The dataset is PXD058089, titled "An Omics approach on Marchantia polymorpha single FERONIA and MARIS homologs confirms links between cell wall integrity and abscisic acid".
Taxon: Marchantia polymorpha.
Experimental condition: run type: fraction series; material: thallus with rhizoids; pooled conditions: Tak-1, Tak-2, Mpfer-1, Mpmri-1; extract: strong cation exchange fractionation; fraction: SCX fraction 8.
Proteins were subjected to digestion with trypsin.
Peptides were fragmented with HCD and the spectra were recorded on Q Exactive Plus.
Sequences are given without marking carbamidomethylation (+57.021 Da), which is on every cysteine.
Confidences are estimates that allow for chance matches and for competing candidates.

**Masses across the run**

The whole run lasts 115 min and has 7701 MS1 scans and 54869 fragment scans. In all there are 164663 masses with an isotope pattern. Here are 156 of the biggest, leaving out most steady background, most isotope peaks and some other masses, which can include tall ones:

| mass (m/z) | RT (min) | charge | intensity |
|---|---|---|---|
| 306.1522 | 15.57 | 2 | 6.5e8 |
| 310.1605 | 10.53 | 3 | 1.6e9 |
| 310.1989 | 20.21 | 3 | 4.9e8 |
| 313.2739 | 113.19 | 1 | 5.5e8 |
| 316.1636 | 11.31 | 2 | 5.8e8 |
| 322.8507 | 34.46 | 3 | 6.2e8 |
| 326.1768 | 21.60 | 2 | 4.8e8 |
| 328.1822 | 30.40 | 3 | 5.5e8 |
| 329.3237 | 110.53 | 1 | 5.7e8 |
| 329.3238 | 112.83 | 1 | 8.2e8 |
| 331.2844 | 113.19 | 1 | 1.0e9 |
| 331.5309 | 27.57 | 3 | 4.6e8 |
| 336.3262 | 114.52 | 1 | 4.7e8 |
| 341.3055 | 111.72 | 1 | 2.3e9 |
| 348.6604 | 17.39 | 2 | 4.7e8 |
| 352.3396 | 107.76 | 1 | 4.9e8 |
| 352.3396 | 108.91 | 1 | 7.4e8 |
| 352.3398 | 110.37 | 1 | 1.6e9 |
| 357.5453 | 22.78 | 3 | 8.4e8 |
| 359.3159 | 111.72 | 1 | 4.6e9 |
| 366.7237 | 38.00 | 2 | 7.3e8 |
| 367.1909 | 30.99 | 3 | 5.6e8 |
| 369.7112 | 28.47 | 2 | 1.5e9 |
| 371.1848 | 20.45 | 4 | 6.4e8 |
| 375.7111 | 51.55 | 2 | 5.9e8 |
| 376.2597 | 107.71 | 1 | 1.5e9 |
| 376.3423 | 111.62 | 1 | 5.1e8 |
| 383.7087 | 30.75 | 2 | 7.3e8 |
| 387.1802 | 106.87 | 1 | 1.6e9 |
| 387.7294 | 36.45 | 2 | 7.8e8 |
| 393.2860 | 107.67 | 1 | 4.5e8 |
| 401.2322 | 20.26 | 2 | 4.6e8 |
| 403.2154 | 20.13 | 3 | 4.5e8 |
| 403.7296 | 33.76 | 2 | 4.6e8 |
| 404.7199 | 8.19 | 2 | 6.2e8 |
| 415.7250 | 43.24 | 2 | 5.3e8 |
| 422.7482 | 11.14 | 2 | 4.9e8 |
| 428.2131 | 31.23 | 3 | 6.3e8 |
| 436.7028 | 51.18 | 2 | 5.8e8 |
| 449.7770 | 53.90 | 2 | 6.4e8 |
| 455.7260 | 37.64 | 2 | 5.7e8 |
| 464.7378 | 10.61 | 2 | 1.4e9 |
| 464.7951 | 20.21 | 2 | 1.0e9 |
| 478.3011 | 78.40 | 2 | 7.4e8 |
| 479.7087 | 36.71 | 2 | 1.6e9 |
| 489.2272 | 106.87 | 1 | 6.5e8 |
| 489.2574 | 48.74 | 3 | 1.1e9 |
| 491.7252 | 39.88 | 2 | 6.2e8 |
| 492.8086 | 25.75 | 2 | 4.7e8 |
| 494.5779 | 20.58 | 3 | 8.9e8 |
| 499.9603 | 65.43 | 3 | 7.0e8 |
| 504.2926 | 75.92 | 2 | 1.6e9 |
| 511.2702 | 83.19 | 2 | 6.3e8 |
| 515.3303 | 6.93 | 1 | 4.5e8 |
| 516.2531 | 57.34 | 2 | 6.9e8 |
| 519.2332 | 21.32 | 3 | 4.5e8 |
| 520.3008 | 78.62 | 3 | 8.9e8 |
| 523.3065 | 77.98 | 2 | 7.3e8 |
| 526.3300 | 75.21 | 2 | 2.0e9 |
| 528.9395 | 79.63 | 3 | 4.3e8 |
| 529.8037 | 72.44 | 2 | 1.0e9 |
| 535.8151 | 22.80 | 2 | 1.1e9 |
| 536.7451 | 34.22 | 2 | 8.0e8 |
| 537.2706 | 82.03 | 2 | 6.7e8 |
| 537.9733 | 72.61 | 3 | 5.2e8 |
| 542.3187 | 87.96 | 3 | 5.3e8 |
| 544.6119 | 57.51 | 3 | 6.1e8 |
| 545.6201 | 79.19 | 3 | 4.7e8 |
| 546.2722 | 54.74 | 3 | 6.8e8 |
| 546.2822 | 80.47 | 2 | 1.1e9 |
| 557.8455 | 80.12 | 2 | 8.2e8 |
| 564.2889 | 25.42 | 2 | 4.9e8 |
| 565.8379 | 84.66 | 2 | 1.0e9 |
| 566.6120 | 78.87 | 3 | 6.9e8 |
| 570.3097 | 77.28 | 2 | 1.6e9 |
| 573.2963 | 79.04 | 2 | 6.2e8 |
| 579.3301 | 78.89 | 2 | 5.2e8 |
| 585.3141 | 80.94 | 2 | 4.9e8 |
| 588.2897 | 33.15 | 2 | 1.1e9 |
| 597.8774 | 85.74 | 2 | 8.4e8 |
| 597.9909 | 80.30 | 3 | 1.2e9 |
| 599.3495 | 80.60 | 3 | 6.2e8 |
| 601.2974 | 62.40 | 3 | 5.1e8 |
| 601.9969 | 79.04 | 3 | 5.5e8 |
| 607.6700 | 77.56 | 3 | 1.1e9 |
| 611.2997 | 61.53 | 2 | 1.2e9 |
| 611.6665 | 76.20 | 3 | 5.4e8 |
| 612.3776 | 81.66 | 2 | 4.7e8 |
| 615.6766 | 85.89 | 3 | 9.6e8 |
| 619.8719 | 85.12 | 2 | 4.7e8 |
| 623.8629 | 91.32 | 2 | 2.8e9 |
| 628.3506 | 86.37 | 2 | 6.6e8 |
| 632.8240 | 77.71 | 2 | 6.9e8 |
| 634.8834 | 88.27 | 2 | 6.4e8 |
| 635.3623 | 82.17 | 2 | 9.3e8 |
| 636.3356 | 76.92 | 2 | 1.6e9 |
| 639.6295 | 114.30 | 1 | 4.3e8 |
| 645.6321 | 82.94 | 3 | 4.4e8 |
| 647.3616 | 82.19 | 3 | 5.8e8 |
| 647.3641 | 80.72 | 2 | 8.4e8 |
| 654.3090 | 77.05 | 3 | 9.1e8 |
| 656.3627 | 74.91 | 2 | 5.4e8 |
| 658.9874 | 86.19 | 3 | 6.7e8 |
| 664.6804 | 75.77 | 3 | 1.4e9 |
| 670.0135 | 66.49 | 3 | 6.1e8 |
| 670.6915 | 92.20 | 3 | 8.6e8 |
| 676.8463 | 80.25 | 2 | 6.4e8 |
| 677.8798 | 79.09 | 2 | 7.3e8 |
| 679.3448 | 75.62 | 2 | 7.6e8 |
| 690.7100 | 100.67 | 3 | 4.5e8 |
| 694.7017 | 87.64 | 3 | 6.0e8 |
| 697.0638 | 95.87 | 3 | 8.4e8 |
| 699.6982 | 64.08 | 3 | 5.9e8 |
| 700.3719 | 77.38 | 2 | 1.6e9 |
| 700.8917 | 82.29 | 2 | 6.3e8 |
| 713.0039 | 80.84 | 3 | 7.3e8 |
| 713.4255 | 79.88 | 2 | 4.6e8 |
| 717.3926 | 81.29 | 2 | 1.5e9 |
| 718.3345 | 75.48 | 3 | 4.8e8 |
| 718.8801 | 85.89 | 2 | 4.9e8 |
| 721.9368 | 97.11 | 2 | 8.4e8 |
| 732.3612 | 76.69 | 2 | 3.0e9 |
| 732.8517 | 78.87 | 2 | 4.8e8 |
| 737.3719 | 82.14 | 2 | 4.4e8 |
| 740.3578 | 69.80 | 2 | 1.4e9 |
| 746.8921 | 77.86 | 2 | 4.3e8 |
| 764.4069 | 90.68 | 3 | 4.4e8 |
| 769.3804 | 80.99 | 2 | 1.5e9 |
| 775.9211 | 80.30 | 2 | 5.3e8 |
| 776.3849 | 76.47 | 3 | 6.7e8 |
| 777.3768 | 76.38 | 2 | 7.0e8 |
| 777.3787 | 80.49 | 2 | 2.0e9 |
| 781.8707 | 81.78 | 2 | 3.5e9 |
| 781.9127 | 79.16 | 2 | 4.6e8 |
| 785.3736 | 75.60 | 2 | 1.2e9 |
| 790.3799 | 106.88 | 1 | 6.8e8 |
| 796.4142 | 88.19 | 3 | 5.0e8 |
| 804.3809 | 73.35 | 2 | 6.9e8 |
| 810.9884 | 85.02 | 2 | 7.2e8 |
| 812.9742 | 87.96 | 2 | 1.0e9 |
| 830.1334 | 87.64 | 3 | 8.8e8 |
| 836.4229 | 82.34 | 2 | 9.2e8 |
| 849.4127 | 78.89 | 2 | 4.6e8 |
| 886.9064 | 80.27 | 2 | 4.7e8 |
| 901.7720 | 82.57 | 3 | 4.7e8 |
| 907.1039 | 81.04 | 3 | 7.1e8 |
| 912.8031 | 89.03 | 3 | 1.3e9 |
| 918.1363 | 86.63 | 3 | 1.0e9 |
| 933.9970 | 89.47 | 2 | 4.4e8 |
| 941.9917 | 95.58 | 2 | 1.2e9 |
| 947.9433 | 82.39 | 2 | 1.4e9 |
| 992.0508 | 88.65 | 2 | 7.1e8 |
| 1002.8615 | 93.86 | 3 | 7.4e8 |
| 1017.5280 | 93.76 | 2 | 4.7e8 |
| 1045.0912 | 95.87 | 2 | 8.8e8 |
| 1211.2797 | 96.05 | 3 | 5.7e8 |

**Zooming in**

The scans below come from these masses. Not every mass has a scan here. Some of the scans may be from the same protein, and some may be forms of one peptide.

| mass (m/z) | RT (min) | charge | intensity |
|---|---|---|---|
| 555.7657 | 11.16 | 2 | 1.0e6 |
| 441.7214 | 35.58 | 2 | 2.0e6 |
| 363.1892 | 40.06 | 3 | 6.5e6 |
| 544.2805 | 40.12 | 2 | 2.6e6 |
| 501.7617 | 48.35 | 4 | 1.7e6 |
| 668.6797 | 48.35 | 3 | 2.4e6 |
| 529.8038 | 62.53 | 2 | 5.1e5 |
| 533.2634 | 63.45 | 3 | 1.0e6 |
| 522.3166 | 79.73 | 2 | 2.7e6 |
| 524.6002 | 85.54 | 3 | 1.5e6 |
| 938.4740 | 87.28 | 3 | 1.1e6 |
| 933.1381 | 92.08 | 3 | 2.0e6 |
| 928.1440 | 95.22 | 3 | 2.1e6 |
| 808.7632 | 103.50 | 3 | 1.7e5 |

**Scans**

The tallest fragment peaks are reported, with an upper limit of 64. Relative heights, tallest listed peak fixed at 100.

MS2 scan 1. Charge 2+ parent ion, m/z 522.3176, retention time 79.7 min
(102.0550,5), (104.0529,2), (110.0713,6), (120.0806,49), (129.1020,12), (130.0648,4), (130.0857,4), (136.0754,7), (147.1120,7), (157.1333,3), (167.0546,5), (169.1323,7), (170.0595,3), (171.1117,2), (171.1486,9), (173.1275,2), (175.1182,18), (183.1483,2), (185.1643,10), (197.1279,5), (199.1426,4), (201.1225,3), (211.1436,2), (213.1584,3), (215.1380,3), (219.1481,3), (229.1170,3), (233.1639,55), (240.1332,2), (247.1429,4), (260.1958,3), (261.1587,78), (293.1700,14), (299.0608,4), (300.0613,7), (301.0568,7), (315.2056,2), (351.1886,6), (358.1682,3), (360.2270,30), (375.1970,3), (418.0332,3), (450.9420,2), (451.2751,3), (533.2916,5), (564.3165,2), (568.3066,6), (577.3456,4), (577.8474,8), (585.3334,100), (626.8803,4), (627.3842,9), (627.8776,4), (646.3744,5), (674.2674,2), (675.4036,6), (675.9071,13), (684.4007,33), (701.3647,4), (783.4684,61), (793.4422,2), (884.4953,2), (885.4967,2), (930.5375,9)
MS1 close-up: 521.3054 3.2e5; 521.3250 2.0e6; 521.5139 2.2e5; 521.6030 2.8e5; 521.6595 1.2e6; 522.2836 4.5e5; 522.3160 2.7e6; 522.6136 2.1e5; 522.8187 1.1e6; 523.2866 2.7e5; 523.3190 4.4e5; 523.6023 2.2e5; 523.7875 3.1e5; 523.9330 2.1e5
Peak labels:
* 175.12 = y1
* 375.20 = y3
* 585.33 = y5
* 293.17 = y5++
* 684.40 = y6
* 783.47 = y7
* 930.54 = y8
* 261.16 = b2
* 360.23 = b3
* 358.17 = y3-NH3
* 568.31 = y5-NH3
* 233.16 = a2
* 169.13 = int. VP-CO
* 171.15 = int. VV-CO
* 183.15 = int. PL-CO
* 197.13 = int. VP
* 199.14 = int. VV
* 211.14 = int. PL
* 219.15 = int. FV-CO
* 247.14 = int. FV
* 102.06 = Imm-E
* 120.08 = Imm-F
Peptide candidates:
1. LFVVPLAER, 0.99
Source protein: Pre-mRNA cleavage factor Im 25 kDa subunit (AXG93_3825s1180, A0A176W816)

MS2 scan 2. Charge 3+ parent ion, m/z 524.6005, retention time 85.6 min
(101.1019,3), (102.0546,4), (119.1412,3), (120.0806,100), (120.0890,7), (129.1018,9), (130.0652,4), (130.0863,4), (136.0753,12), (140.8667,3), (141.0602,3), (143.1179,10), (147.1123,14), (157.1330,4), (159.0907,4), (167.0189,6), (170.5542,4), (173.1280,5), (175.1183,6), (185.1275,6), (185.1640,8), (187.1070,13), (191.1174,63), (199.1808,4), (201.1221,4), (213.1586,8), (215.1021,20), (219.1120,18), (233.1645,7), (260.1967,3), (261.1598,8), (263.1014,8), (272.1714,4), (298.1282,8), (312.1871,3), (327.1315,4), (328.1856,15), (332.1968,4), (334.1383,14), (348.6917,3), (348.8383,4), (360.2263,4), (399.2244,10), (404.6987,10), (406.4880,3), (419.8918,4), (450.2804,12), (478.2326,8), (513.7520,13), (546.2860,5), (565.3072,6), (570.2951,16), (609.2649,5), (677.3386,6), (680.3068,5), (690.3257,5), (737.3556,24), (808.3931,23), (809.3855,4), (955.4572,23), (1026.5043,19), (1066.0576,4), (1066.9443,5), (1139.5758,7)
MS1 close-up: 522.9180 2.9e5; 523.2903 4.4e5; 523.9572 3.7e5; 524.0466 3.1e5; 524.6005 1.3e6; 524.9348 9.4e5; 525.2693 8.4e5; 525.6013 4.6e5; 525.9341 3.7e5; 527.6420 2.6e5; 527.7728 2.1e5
Peak labels:
* 147.11 = y1
* 450.28 = y3
* 565.31 = y4
* 737.36 = y6
* 808.39 = y7
* 404.70 = y7++
* 955.46 = y8
* 478.23 = y8++
* 1026.50 = y9
* 513.75 = y9++
* 1139.58 = y10
* 570.30 = y10++
* 677.34 = y12++
* 219.11 = b2
* 334.14 = b3
* 546.29 = b5
* 129.10 = y1-H2O
* 130.09 = y1-NH3
* 191.12 = a2
* 157.13 = int. LA-CO
* 185.13 = int. LA
* 185.16 = int. VL-CO
* 187.11 = int. DV-CO
* 213.16 = int. VL
* 215.10 = int. DV
* 263.10 = int. FD
* 328.19 = int. DVL
* 332.20 = int. LAF
* 399.22 = int. DVLA
* 120.08 = Imm-F
Peptide candidates:
1. AFDVLAFAGDDFRK, 0.99
Source protein: Nucleoporin Nup133/Nup155-like N-terminal domain-containing protein (Mp_1g23960, A0AAF6ATN5)

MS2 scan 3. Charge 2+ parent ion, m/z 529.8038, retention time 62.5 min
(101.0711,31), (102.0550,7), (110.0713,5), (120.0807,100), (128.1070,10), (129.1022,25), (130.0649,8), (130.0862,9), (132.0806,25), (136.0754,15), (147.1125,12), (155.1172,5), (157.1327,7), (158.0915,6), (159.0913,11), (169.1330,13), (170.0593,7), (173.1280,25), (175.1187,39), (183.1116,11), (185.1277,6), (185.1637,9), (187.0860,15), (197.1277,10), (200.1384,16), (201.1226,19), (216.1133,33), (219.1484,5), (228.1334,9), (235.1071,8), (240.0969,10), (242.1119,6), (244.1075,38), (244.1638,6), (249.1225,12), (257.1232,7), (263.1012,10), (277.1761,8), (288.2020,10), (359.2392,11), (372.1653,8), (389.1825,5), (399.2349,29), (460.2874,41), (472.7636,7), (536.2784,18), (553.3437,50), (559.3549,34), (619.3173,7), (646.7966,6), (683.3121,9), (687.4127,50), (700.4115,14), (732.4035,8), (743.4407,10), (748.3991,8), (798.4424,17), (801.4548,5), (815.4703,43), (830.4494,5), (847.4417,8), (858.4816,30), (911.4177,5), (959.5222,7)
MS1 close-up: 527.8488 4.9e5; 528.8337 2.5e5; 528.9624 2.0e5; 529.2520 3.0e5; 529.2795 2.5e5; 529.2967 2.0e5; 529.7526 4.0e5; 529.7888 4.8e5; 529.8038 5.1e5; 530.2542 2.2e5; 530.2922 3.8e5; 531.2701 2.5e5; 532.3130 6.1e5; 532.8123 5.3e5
Peak labels:
* 175.12 = y1
* 359.24 = y3
* 553.34 = y5
* 277.18 = y5++
* 700.41 = y6
* 801.45 = y7
* 858.48 = y8
* 959.52 = y9
* 201.12 = b2
* 158.09 = y1-NH3
* 183.11 = b2-H2O
* 173.13 = a2
* 120.08 = Imm-F
Peptide candidates:
1. VTGTFPPLAR, 0.99
Source protein: Uncharacterized protein (AXG93_2997s1070, A0A176VRD3)
Looks chimeric with: GWQQVTALR/2 at m/z 529.79, with b2 244.11, y2 288.20, b3 372.17, y4 460.29, y5 559.35, y6 687.41, y7 815.47

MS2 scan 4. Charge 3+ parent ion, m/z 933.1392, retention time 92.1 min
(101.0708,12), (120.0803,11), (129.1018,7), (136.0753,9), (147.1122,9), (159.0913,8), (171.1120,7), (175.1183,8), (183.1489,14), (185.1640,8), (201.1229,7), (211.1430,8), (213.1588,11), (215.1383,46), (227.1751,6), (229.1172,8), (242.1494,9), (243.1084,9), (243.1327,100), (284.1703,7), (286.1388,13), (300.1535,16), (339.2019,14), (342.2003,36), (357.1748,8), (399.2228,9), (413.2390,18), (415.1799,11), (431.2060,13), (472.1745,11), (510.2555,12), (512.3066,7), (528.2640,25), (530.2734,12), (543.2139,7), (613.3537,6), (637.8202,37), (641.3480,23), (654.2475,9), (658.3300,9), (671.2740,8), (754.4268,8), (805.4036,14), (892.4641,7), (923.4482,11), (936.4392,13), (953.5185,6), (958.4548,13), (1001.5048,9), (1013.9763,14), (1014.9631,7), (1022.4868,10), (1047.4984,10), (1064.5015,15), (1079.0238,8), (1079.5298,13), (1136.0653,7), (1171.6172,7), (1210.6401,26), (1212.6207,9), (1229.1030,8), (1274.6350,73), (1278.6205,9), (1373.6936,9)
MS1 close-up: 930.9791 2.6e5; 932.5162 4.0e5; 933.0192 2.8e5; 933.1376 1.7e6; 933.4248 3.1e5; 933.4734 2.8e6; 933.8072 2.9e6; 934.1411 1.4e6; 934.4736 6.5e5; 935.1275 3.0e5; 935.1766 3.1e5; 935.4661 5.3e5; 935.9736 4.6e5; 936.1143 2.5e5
Peak labels:
* 147.11 = y1
* 284.17 = y2
* 431.21 = y3
* 530.27 = y4
* 658.33 = y5
* 805.40 = y6
* 936.44 = y7
* 1064.50 = y8
* 1274.64 = y10
* 637.82 = y10++
* 1373.69 = y11
* 958.45 = y16++
* 1022.49 = y17++
* 1079.02 = y18++
* 243.13 = b2
* 342.20 = b3
* 413.24 = b4
* 528.26 = b5
* 641.35 = b6
* 754.43 = b7
* 953.52 = b9
* 129.10 = y1-H2O
* 1210.64 = y10-CH4SO
* 1013.98 = y17-NH3++
* 510.26 = b5-H2O
* 215.14 = a2
* 613.35 = a6
* 171.11 = int. VA
* 183.15 = int. PI-CO
* 201.12 = int. EV-CO
* 211.14 = int. PI
* 227.18 = int. LL
* 229.12 = int. EV
* 242.15 = int. LQ
* 243.11 = int. NQ
* 286.14 = int. VAD
* 300.15 = int. EVA
* 339.20 = int. PIQ
* 399.22 = int. VADL
* 415.18 = int. EVAD
* 472.17 = int. NQND
* 101.07 = Imm-Q
* 120.08 = Imm-F
* 1079.53 = y18++ isotope
Peptide candidates:
1. IEVADLLQANQNDVPIQMFQVM[Oxidation]HK, 0.99
Source protein: C2 domain-containing protein (AXG93_4368s2450, A0A176VYA7)

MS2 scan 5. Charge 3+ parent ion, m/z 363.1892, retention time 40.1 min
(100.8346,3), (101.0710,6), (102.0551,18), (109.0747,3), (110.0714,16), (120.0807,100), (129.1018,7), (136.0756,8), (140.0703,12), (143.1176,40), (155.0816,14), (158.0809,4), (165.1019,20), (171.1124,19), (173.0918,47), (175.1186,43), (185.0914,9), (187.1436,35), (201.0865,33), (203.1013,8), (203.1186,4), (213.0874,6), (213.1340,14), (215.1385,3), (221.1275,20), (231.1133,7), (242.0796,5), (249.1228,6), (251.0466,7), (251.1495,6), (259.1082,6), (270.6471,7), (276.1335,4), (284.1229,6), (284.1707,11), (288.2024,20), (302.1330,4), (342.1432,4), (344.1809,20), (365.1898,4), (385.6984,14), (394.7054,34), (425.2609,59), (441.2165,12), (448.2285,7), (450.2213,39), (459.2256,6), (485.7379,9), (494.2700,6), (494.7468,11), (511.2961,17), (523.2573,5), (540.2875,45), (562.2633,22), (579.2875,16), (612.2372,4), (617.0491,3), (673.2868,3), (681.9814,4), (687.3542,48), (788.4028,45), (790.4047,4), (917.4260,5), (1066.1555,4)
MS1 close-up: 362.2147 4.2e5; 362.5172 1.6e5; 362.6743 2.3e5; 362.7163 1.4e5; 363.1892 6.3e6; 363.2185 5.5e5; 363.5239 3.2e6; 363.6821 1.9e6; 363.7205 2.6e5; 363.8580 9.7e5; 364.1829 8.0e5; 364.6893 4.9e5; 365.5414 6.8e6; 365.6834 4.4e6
Peak labels:
* 175.12 = y1
* 288.20 = y2
* 425.26 = y3
* 213.13 = y3++
* 540.29 = y4
* 270.65 = y4++
* 687.35 = y5
* 344.18 = y5++
* 788.40 = y6
* 394.71 = y6++
* 459.23 = y7++
* 494.75 = y8++
* 171.11 = b2
* 523.26 = y4-NH3
* 385.70 = y6-H2O++
* 450.22 = y7-H2O++
* 485.74 = y8-H2O++
* 143.12 = a2
* 173.09 = int. AE-CO
* 201.09 = int. AE
* 221.13 = int. TF-CO
* 231.11 = int. TF-H2O
* 249.12 = int. TF
* 251.15 = int. HL
* 284.12 = int. AET-H2O
* 302.13 = int. AET
* 102.06 = Imm-E
* 110.07 = Imm-H
* 120.08 = Imm-F
Peptide candidates:
1. VAETFDHLR, 0.99
Source protein: C2 domain-containing protein (AXG93_4368s2450, A0A176VYA7)

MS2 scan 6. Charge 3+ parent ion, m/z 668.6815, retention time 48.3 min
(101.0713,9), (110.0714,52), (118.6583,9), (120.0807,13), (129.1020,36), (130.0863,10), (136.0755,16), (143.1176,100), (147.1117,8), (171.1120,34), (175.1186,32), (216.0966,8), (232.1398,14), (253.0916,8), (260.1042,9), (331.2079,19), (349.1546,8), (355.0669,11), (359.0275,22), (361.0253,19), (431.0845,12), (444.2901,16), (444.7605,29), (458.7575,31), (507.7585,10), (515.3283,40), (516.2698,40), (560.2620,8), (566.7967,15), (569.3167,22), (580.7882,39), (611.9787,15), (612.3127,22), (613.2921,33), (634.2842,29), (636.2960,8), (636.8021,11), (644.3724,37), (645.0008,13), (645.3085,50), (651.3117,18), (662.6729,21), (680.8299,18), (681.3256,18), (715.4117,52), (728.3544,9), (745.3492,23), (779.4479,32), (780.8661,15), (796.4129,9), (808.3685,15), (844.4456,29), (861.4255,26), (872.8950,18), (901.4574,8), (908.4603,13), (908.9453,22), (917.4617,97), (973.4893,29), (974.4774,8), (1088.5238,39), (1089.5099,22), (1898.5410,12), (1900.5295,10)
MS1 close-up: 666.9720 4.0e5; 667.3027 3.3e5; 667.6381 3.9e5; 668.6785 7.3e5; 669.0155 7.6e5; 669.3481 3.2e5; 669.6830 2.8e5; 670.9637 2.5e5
Peak labels:
* 175.12 = y1
* 232.14 = y2
* 331.21 = y3
* 444.29 = y4
* 515.33 = y5
* 644.37 = y6
* 715.41 = y7
* 844.45 = y8
* 973.49 = y9
* 1088.52 = y10
* 613.29 = y11++
* 796.41 = y14++
* 917.46 = y16++
* 611.98 = y16+++
* 645.00 = y17+++
* 171.11 = b2
* 569.32 = b5
* 779.45 = b7
* 458.76 = b8++
* 516.27 = b9++
* 580.79 = b10++
* 645.31 = b11++
* 680.83 = b12++
* 745.35 = b13++
* 780.87 = b14++
* 908.46 = y16-H2O++
* 908.95 = y16-NH3++
* 507.76 = b9-NH3++
* 636.80 = b11-NH3++
* 143.12 = a2
* 662.67 = precursor-H2O+++
* 253.09 = int. HD
* 101.07 = Imm-Q
* 110.07 = Imm-H
* 612.31 = y16+++ isotope
* 681.33 = b12++ isotope
Peptide candidates:
1. AVNQRPLHDEEAEAIVGR, 0.99
Source protein: Nucleoporin Nup133/Nup155-like N-terminal domain-containing protein (Mp_1g23960, A0AAF6ATN5)

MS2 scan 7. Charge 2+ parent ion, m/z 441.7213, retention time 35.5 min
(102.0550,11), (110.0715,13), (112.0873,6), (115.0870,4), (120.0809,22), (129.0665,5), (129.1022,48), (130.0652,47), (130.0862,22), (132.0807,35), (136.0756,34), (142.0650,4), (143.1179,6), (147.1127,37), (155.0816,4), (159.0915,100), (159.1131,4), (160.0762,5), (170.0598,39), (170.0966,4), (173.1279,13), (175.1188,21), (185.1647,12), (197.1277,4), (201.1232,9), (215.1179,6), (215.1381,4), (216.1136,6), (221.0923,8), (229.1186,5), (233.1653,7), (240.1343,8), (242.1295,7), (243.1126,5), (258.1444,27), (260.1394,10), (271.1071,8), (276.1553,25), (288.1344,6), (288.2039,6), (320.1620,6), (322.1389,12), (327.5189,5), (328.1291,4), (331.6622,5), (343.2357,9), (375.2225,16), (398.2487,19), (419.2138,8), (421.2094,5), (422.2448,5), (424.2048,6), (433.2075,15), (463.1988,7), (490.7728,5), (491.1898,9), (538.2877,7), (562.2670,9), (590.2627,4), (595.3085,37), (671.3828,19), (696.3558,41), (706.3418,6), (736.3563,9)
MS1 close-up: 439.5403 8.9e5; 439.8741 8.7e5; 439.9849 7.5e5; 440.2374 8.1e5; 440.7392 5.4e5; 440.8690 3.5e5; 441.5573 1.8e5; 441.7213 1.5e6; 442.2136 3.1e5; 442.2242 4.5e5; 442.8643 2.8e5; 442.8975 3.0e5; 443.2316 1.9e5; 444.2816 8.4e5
Peak labels:
* 147.11 = y1
* 276.16 = y2
* 375.22 = y3
* 538.29 = y4
* 595.31 = y5
* 696.36 = y6
* 288.13 = b2
* 129.10 = y1-H2O
* 130.09 = y1-NH3
* 258.14 = y2-H2O
* 260.14 = a2
* 433.21 = precursor-NH3++
* 201.12 = int. VE-CO
* 221.09 = int. GY
* 229.12 = int. VE
* 320.16 = int. GYV
* 322.14 = int. TGY
* 421.21 = int. TGYV
* 102.06 = Imm-E
* 136.08 = Imm-Y
* 159.09 = Imm-W
Peptide candidates:
1. WTGYVEK, 0.99
Source protein: Uncharacterized protein (AXG93_2997s1070, A0A176VRD3)

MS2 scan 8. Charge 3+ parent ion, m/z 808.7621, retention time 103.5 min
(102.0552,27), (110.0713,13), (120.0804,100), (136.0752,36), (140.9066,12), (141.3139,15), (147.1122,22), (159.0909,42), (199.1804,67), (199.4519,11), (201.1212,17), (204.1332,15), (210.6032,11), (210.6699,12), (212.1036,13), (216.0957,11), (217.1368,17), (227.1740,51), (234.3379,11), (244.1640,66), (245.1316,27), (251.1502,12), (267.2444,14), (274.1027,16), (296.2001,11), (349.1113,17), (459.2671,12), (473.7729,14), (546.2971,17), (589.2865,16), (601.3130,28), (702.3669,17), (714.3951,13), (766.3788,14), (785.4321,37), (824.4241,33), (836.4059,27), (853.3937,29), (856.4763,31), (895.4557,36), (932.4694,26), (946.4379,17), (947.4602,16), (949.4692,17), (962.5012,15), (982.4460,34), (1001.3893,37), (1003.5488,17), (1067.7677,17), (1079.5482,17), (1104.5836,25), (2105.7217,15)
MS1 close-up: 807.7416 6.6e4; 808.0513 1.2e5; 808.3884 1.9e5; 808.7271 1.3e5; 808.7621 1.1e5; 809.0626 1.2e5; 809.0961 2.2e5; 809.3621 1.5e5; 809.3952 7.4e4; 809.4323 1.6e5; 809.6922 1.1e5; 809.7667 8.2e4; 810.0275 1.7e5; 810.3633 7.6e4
Peak labels:
* 147.11 = y1
* 244.16 = y2
* 601.31 = y5
* 714.40 = y6
* 785.43 = y7
* 856.48 = y8
* 1003.55 = y9
* 1104.58 = y10
* 227.17 = b2
* 932.47 = b9
* 1079.55 = b10
* 199.18 = a2
* 102.06 = Imm-E
* 120.08 = Imm-F
* 136.08 = Imm-Y
Peptide candidates:
1. IIYGGDLAEFLQTFAAIIEDPK, 0.99
Source protein: Dihydrolipoamide acetyltransferase component of pyruvate dehydrogenase complex (AXG93_2190s1000, A0A176WGC8)

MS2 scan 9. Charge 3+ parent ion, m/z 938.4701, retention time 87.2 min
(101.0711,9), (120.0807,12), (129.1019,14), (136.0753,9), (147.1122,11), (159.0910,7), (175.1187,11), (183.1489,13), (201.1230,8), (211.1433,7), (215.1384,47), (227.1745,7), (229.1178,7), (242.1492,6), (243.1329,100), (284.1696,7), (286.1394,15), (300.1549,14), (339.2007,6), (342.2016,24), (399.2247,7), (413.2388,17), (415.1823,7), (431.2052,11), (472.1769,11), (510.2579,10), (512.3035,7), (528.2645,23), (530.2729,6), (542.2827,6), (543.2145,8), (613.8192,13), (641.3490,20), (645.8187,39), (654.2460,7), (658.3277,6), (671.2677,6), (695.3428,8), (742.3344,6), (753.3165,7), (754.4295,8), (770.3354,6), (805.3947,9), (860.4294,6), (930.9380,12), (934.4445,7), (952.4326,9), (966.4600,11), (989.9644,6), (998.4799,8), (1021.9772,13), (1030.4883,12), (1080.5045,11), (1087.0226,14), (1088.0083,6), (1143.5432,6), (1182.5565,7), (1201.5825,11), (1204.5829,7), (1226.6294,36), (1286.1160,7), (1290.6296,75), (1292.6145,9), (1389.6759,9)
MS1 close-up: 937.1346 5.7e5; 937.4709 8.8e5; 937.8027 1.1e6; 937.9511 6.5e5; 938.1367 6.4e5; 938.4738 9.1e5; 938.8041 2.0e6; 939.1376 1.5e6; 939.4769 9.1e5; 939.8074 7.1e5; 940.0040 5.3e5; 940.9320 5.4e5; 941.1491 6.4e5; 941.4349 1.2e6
Compared with scan 4, this peptide measures about 15.99 Da heavier. Recurring here: scan 4's b6, b7, y1, y2, y3, y4, y5 and y6. Shifted by that mass, divided by the ion's charge: that scan's y7 to 952.43, y8 to 1080.50, y10 to 1290.63, y10++ to 645.82, y11 to 1389.68.
Peak labels:
* 147.11 = y1
* 284.17 = y2
* 431.21 = y3
* 530.27 = y4
* 658.33 = y5
* 805.39 = y6
* 952.43 = y7
* 1080.50 = y8
* 1290.63 = y10
* 645.82 = y10++
* 1389.68 = y11
* 695.34 = y11++
* 930.94 = y15++
* 966.46 = y16++
* 1030.49 = y17++
* 1087.02 = y18++
* 1286.12 = y22++
* 243.13 = b2
* 342.20 = b3
* 413.24 = b4
* 528.26 = b5
* 641.35 = b6
* 754.43 = b7
* 129.10 = y1-H2O
* 1226.63 = y10-CH4SO
* 613.82 = y10-CH4SO++
* 998.48 = y17-CH4SO++
* 1021.98 = y17-NH3++
* 510.26 = b5-H2O
* 215.14 = a2
* 183.15 = int. PI-CO
* 201.12 = int. EV-CO
* 211.14 = int. PI
* 227.17 = int. LL
* 229.12 = int. EV
* 242.15 = int. LQ
* 286.14 = int. VAD
* 300.15 = int. EVA
* 339.20 = int. PIQ
* 399.22 = int. VADL
* 415.18 = int. EVAD
* 472.18 = int. NQND
* 101.07 = Imm-Q
* 120.08 = Imm-F
Peptide candidates:
1. IEVADLLQANQNDVPIQM[Oxidation]FQVM[Oxidation]HK, 0.99
Source protein: C2 domain-containing protein (AXG93_4368s2450, A0A176VYA7)

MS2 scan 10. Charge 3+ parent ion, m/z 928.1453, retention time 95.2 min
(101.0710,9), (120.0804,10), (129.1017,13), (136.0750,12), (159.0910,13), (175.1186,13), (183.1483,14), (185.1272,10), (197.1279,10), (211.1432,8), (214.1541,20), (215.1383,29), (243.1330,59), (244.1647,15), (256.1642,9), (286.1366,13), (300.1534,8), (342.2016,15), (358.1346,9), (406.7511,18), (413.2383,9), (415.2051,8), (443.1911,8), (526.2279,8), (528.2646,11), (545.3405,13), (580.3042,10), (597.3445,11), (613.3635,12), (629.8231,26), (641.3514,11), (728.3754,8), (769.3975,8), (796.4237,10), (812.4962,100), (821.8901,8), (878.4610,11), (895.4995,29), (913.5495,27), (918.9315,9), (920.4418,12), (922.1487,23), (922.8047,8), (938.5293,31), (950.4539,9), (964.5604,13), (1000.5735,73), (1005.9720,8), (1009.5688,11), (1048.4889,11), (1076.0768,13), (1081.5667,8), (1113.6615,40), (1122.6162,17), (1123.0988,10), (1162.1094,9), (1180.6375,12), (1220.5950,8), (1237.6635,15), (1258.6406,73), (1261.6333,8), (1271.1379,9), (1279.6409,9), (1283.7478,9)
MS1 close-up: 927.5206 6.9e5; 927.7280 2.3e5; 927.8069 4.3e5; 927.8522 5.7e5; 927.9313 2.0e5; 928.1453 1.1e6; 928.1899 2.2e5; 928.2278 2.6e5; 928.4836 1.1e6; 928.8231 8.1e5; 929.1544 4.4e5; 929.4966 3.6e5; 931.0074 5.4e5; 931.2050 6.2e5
Peak labels:
* 415.21 = y3
* 920.44 = y7
* 1048.49 = y8
* 1258.64 = y10
* 629.82 = y10++
* 950.45 = y16++
* 1220.60 = y21++
* 243.13 = b2
* 342.20 = b3
* 413.24 = b4
* 528.26 = b5
* 641.35 = b6
* 129.10 = y1-H2O
* 1005.97 = y17-NH3++
* 1261.63 = y22-NH3++
* 215.14 = a2
* 286.14 = int. VAD
* 300.15 = int. EVA
* 358.13 = int. QND
* 101.07 = Imm-Q
* 120.08 = Imm-F
Peptide candidates:
1. IEVADLLQANQNDVPIQMFQVMHK isolated at M+1, 0.90
Source protein: C2 domain-containing protein (AXG93_4368s2450, A0A176VYA7)

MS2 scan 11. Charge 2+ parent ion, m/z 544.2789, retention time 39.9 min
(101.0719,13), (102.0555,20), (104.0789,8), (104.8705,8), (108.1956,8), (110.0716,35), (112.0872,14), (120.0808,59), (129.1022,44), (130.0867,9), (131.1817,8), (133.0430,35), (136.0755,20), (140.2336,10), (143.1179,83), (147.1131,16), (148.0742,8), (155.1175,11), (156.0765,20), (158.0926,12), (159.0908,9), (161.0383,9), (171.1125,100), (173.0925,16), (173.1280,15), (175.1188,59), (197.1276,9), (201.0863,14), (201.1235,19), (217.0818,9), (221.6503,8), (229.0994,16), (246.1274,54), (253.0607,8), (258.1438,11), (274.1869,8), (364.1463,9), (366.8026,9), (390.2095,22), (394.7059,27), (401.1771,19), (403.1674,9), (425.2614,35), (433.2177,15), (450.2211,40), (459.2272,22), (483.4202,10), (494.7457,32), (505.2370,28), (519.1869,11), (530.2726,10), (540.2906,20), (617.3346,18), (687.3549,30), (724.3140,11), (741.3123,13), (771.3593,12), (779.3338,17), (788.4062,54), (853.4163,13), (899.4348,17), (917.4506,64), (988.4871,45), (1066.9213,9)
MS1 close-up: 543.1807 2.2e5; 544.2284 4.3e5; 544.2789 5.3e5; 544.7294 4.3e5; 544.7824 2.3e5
The same neutral mass as scan 5, at another charge and at about the same time. Recurring here: that scan's y1, y3, y4, y5, y6, y6++, y7++ and y8++.
Peak labels:
* 175.12 = y1
* 425.26 = y3
* 540.29 = y4
* 687.35 = y5
* 788.41 = y6
* 394.71 = y6++
* 917.45 = y7
* 459.23 = y7++
* 988.49 = y8
* 494.75 = y8++
* 171.11 = b2
* 158.09 = y1-NH3
* 899.43 = y7-H2O
* 450.22 = y7-H2O++
* 143.12 = a2
* 173.09 = int. AE-CO
* 201.09 = int. AE
* 102.06 = Imm-E
* 110.07 = Imm-H
* 112.09 = Imm-R-NH3
* 120.08 = Imm-F
Peptide candidates:
1. VAETFDHLR, 0.99
Source protein: C2 domain-containing protein (AXG93_4368s2450, A0A176VYA7)

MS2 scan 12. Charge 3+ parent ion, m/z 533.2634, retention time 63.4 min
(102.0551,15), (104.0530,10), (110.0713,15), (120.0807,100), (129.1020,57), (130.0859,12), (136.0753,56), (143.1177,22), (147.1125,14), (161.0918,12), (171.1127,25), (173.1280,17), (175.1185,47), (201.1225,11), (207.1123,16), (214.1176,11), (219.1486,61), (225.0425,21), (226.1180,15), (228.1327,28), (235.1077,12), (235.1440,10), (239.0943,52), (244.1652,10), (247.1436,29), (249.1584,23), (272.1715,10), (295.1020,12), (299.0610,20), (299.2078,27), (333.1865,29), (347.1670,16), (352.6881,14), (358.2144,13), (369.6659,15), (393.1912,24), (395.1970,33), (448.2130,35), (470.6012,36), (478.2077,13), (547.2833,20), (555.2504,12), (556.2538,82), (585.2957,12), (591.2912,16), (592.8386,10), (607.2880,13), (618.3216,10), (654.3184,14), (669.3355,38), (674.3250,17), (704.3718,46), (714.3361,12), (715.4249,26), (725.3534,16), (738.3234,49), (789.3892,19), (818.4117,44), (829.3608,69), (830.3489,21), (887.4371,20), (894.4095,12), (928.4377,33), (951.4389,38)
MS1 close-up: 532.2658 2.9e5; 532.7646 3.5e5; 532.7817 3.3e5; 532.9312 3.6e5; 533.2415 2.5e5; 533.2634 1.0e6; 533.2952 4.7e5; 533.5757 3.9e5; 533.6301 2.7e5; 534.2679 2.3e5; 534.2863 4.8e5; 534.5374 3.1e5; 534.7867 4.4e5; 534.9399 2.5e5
Peak labels:
* 175.12 = y1
* 393.19 = y3
* 556.25 = y4
* 669.34 = y5
* 585.30 = b5
* 714.34 = b6
* 829.36 = b7
* 928.44 = b8
* 102.06 = Imm-E
* 104.05 = Imm-M
* 136.08 = Imm-Y
Peptide candidates:
1. ARVEEEDVLYSMR isolated at M+1, 0.99
Source protein: Nucleoporin Nup133/Nup155-like N-terminal domain-containing protein (Mp_1g23960, A0AAF6ATN5)

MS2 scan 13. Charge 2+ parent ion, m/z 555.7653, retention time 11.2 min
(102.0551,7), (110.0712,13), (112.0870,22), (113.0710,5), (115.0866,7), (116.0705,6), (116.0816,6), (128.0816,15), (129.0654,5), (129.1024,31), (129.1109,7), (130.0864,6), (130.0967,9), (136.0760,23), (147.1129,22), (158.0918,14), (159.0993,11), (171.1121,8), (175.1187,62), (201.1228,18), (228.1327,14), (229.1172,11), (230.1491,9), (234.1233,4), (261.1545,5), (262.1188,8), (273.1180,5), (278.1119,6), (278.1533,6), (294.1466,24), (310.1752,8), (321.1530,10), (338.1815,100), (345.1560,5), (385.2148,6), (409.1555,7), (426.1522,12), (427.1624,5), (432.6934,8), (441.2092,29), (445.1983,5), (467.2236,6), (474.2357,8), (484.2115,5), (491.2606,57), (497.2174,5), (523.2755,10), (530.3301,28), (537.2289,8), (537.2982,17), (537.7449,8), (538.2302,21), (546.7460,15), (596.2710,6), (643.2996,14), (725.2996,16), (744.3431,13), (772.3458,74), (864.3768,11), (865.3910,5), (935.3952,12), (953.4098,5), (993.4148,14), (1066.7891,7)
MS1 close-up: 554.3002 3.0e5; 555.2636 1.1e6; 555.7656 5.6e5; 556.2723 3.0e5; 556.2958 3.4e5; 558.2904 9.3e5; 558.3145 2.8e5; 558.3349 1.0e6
Peak labels:
* 175.12 = y1
* 338.18 = y2
* 467.22 = y3
* 596.27 = y4
* 725.30 = y5
* 441.21 = y6++
* 229.12 = b2
* 385.21 = b3
* 643.30 = b5
* 772.35 = b6
* 935.40 = b7
* 158.09 = y1-NH3
* 321.15 = y2-NH3
* 864.38 = y6-NH3
* 432.69 = y6-NH3++
* 993.41 = y7-NH3
* 497.22 = y7-NH3++
* 201.12 = a2
* 546.75 = precursor-NH3++
* 102.06 = Imm-E
* 112.09 = Imm-R-NH3
* 136.08 = Imm-Y
Peptide candidates:
1. VEREEEYR isolated at M+1, 0.99
Source protein: Nucleoporin Nup133/Nup155-like N-terminal domain-containing protein (Mp_1g23960, A0AAF6ATN5)

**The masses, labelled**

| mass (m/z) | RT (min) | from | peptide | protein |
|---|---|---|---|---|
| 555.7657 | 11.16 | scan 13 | VEREEEYR isolated at M+1 | Nucleoporin Nup133/Nup155-like N-terminal domain-containing protein (A0AAF6ATN5) |
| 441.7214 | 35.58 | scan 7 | WTGYVEK | Uncharacterized protein (A0A176VRD3) |
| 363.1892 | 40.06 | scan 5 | VAETFDHLR | C2 domain-containing protein (A0A176VYA7) |
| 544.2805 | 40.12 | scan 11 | VAETFDHLR | C2 domain-containing protein (A0A176VYA7) |
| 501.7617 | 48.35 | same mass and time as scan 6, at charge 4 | AVNQRPLHDEEAEAIVGR | Nucleoporin Nup133/Nup155-like N-terminal domain-containing protein (A0AAF6ATN5) |
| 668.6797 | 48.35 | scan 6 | AVNQRPLHDEEAEAIVGR | Nucleoporin Nup133/Nup155-like N-terminal domain-containing protein (A0AAF6ATN5) |
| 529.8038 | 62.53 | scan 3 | VTGTFPPLAR | Uncharacterized protein (A0A176VRD3) |
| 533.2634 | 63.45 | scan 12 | ARVEEEDVLYSMR isolated at M+1 | Nucleoporin Nup133/Nup155-like N-terminal domain-containing protein (A0AAF6ATN5) |
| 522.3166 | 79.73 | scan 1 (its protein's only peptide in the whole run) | LFVVPLAER | Pre-mRNA cleavage factor Im 25 kDa subunit (A0A176W816) (rests on one peptide) |
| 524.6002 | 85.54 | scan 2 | AFDVLAFAGDDFRK | Nucleoporin Nup133/Nup155-like N-terminal domain-containing protein (A0AAF6ATN5) |
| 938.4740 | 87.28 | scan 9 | IEVADLLQANQNDVPIQM[Oxidation]FQVM[Oxidation]HK | C2 domain-containing protein (A0A176VYA7) |
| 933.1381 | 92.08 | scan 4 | IEVADLLQANQNDVPIQMFQVM[Oxidation]HK | C2 domain-containing protein (A0A176VYA7) |
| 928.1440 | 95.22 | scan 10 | IEVADLLQANQNDVPIQMFQVMHK isolated at M+1 | C2 domain-containing protein (A0A176VYA7) |
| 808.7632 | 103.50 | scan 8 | IIYGGDLAEFLQTFAAIIEDPK | Dihydrolipoamide acetyltransferase component of pyruvate dehydrogenase complex (A0A176WGC8) |

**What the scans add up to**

- Scans 2, 6, 12 and 13: 4 peptides of Nucleoporin Nup133/Nup155-like N-terminal domain-containing protein (Mp_1g23960, A0AAF6ATN5). These scans cover residues 443-455, 584-601, 901-908 and 1163-1176 of its 1311 residues.
- Scans 3 and 7: 2 peptides of Uncharacterized protein (AXG93_2997s1070, A0A176VRD3). These scans cover residues 84-93 and 98-104 of its 250 residues.
- Scans 4, 5, 9, 10 and 11: 2 peptides of C2 domain-containing protein (AXG93_4368s2450, A0A176VYA7). These scans cover residues 2-10 and 109-132 of its 203 residues.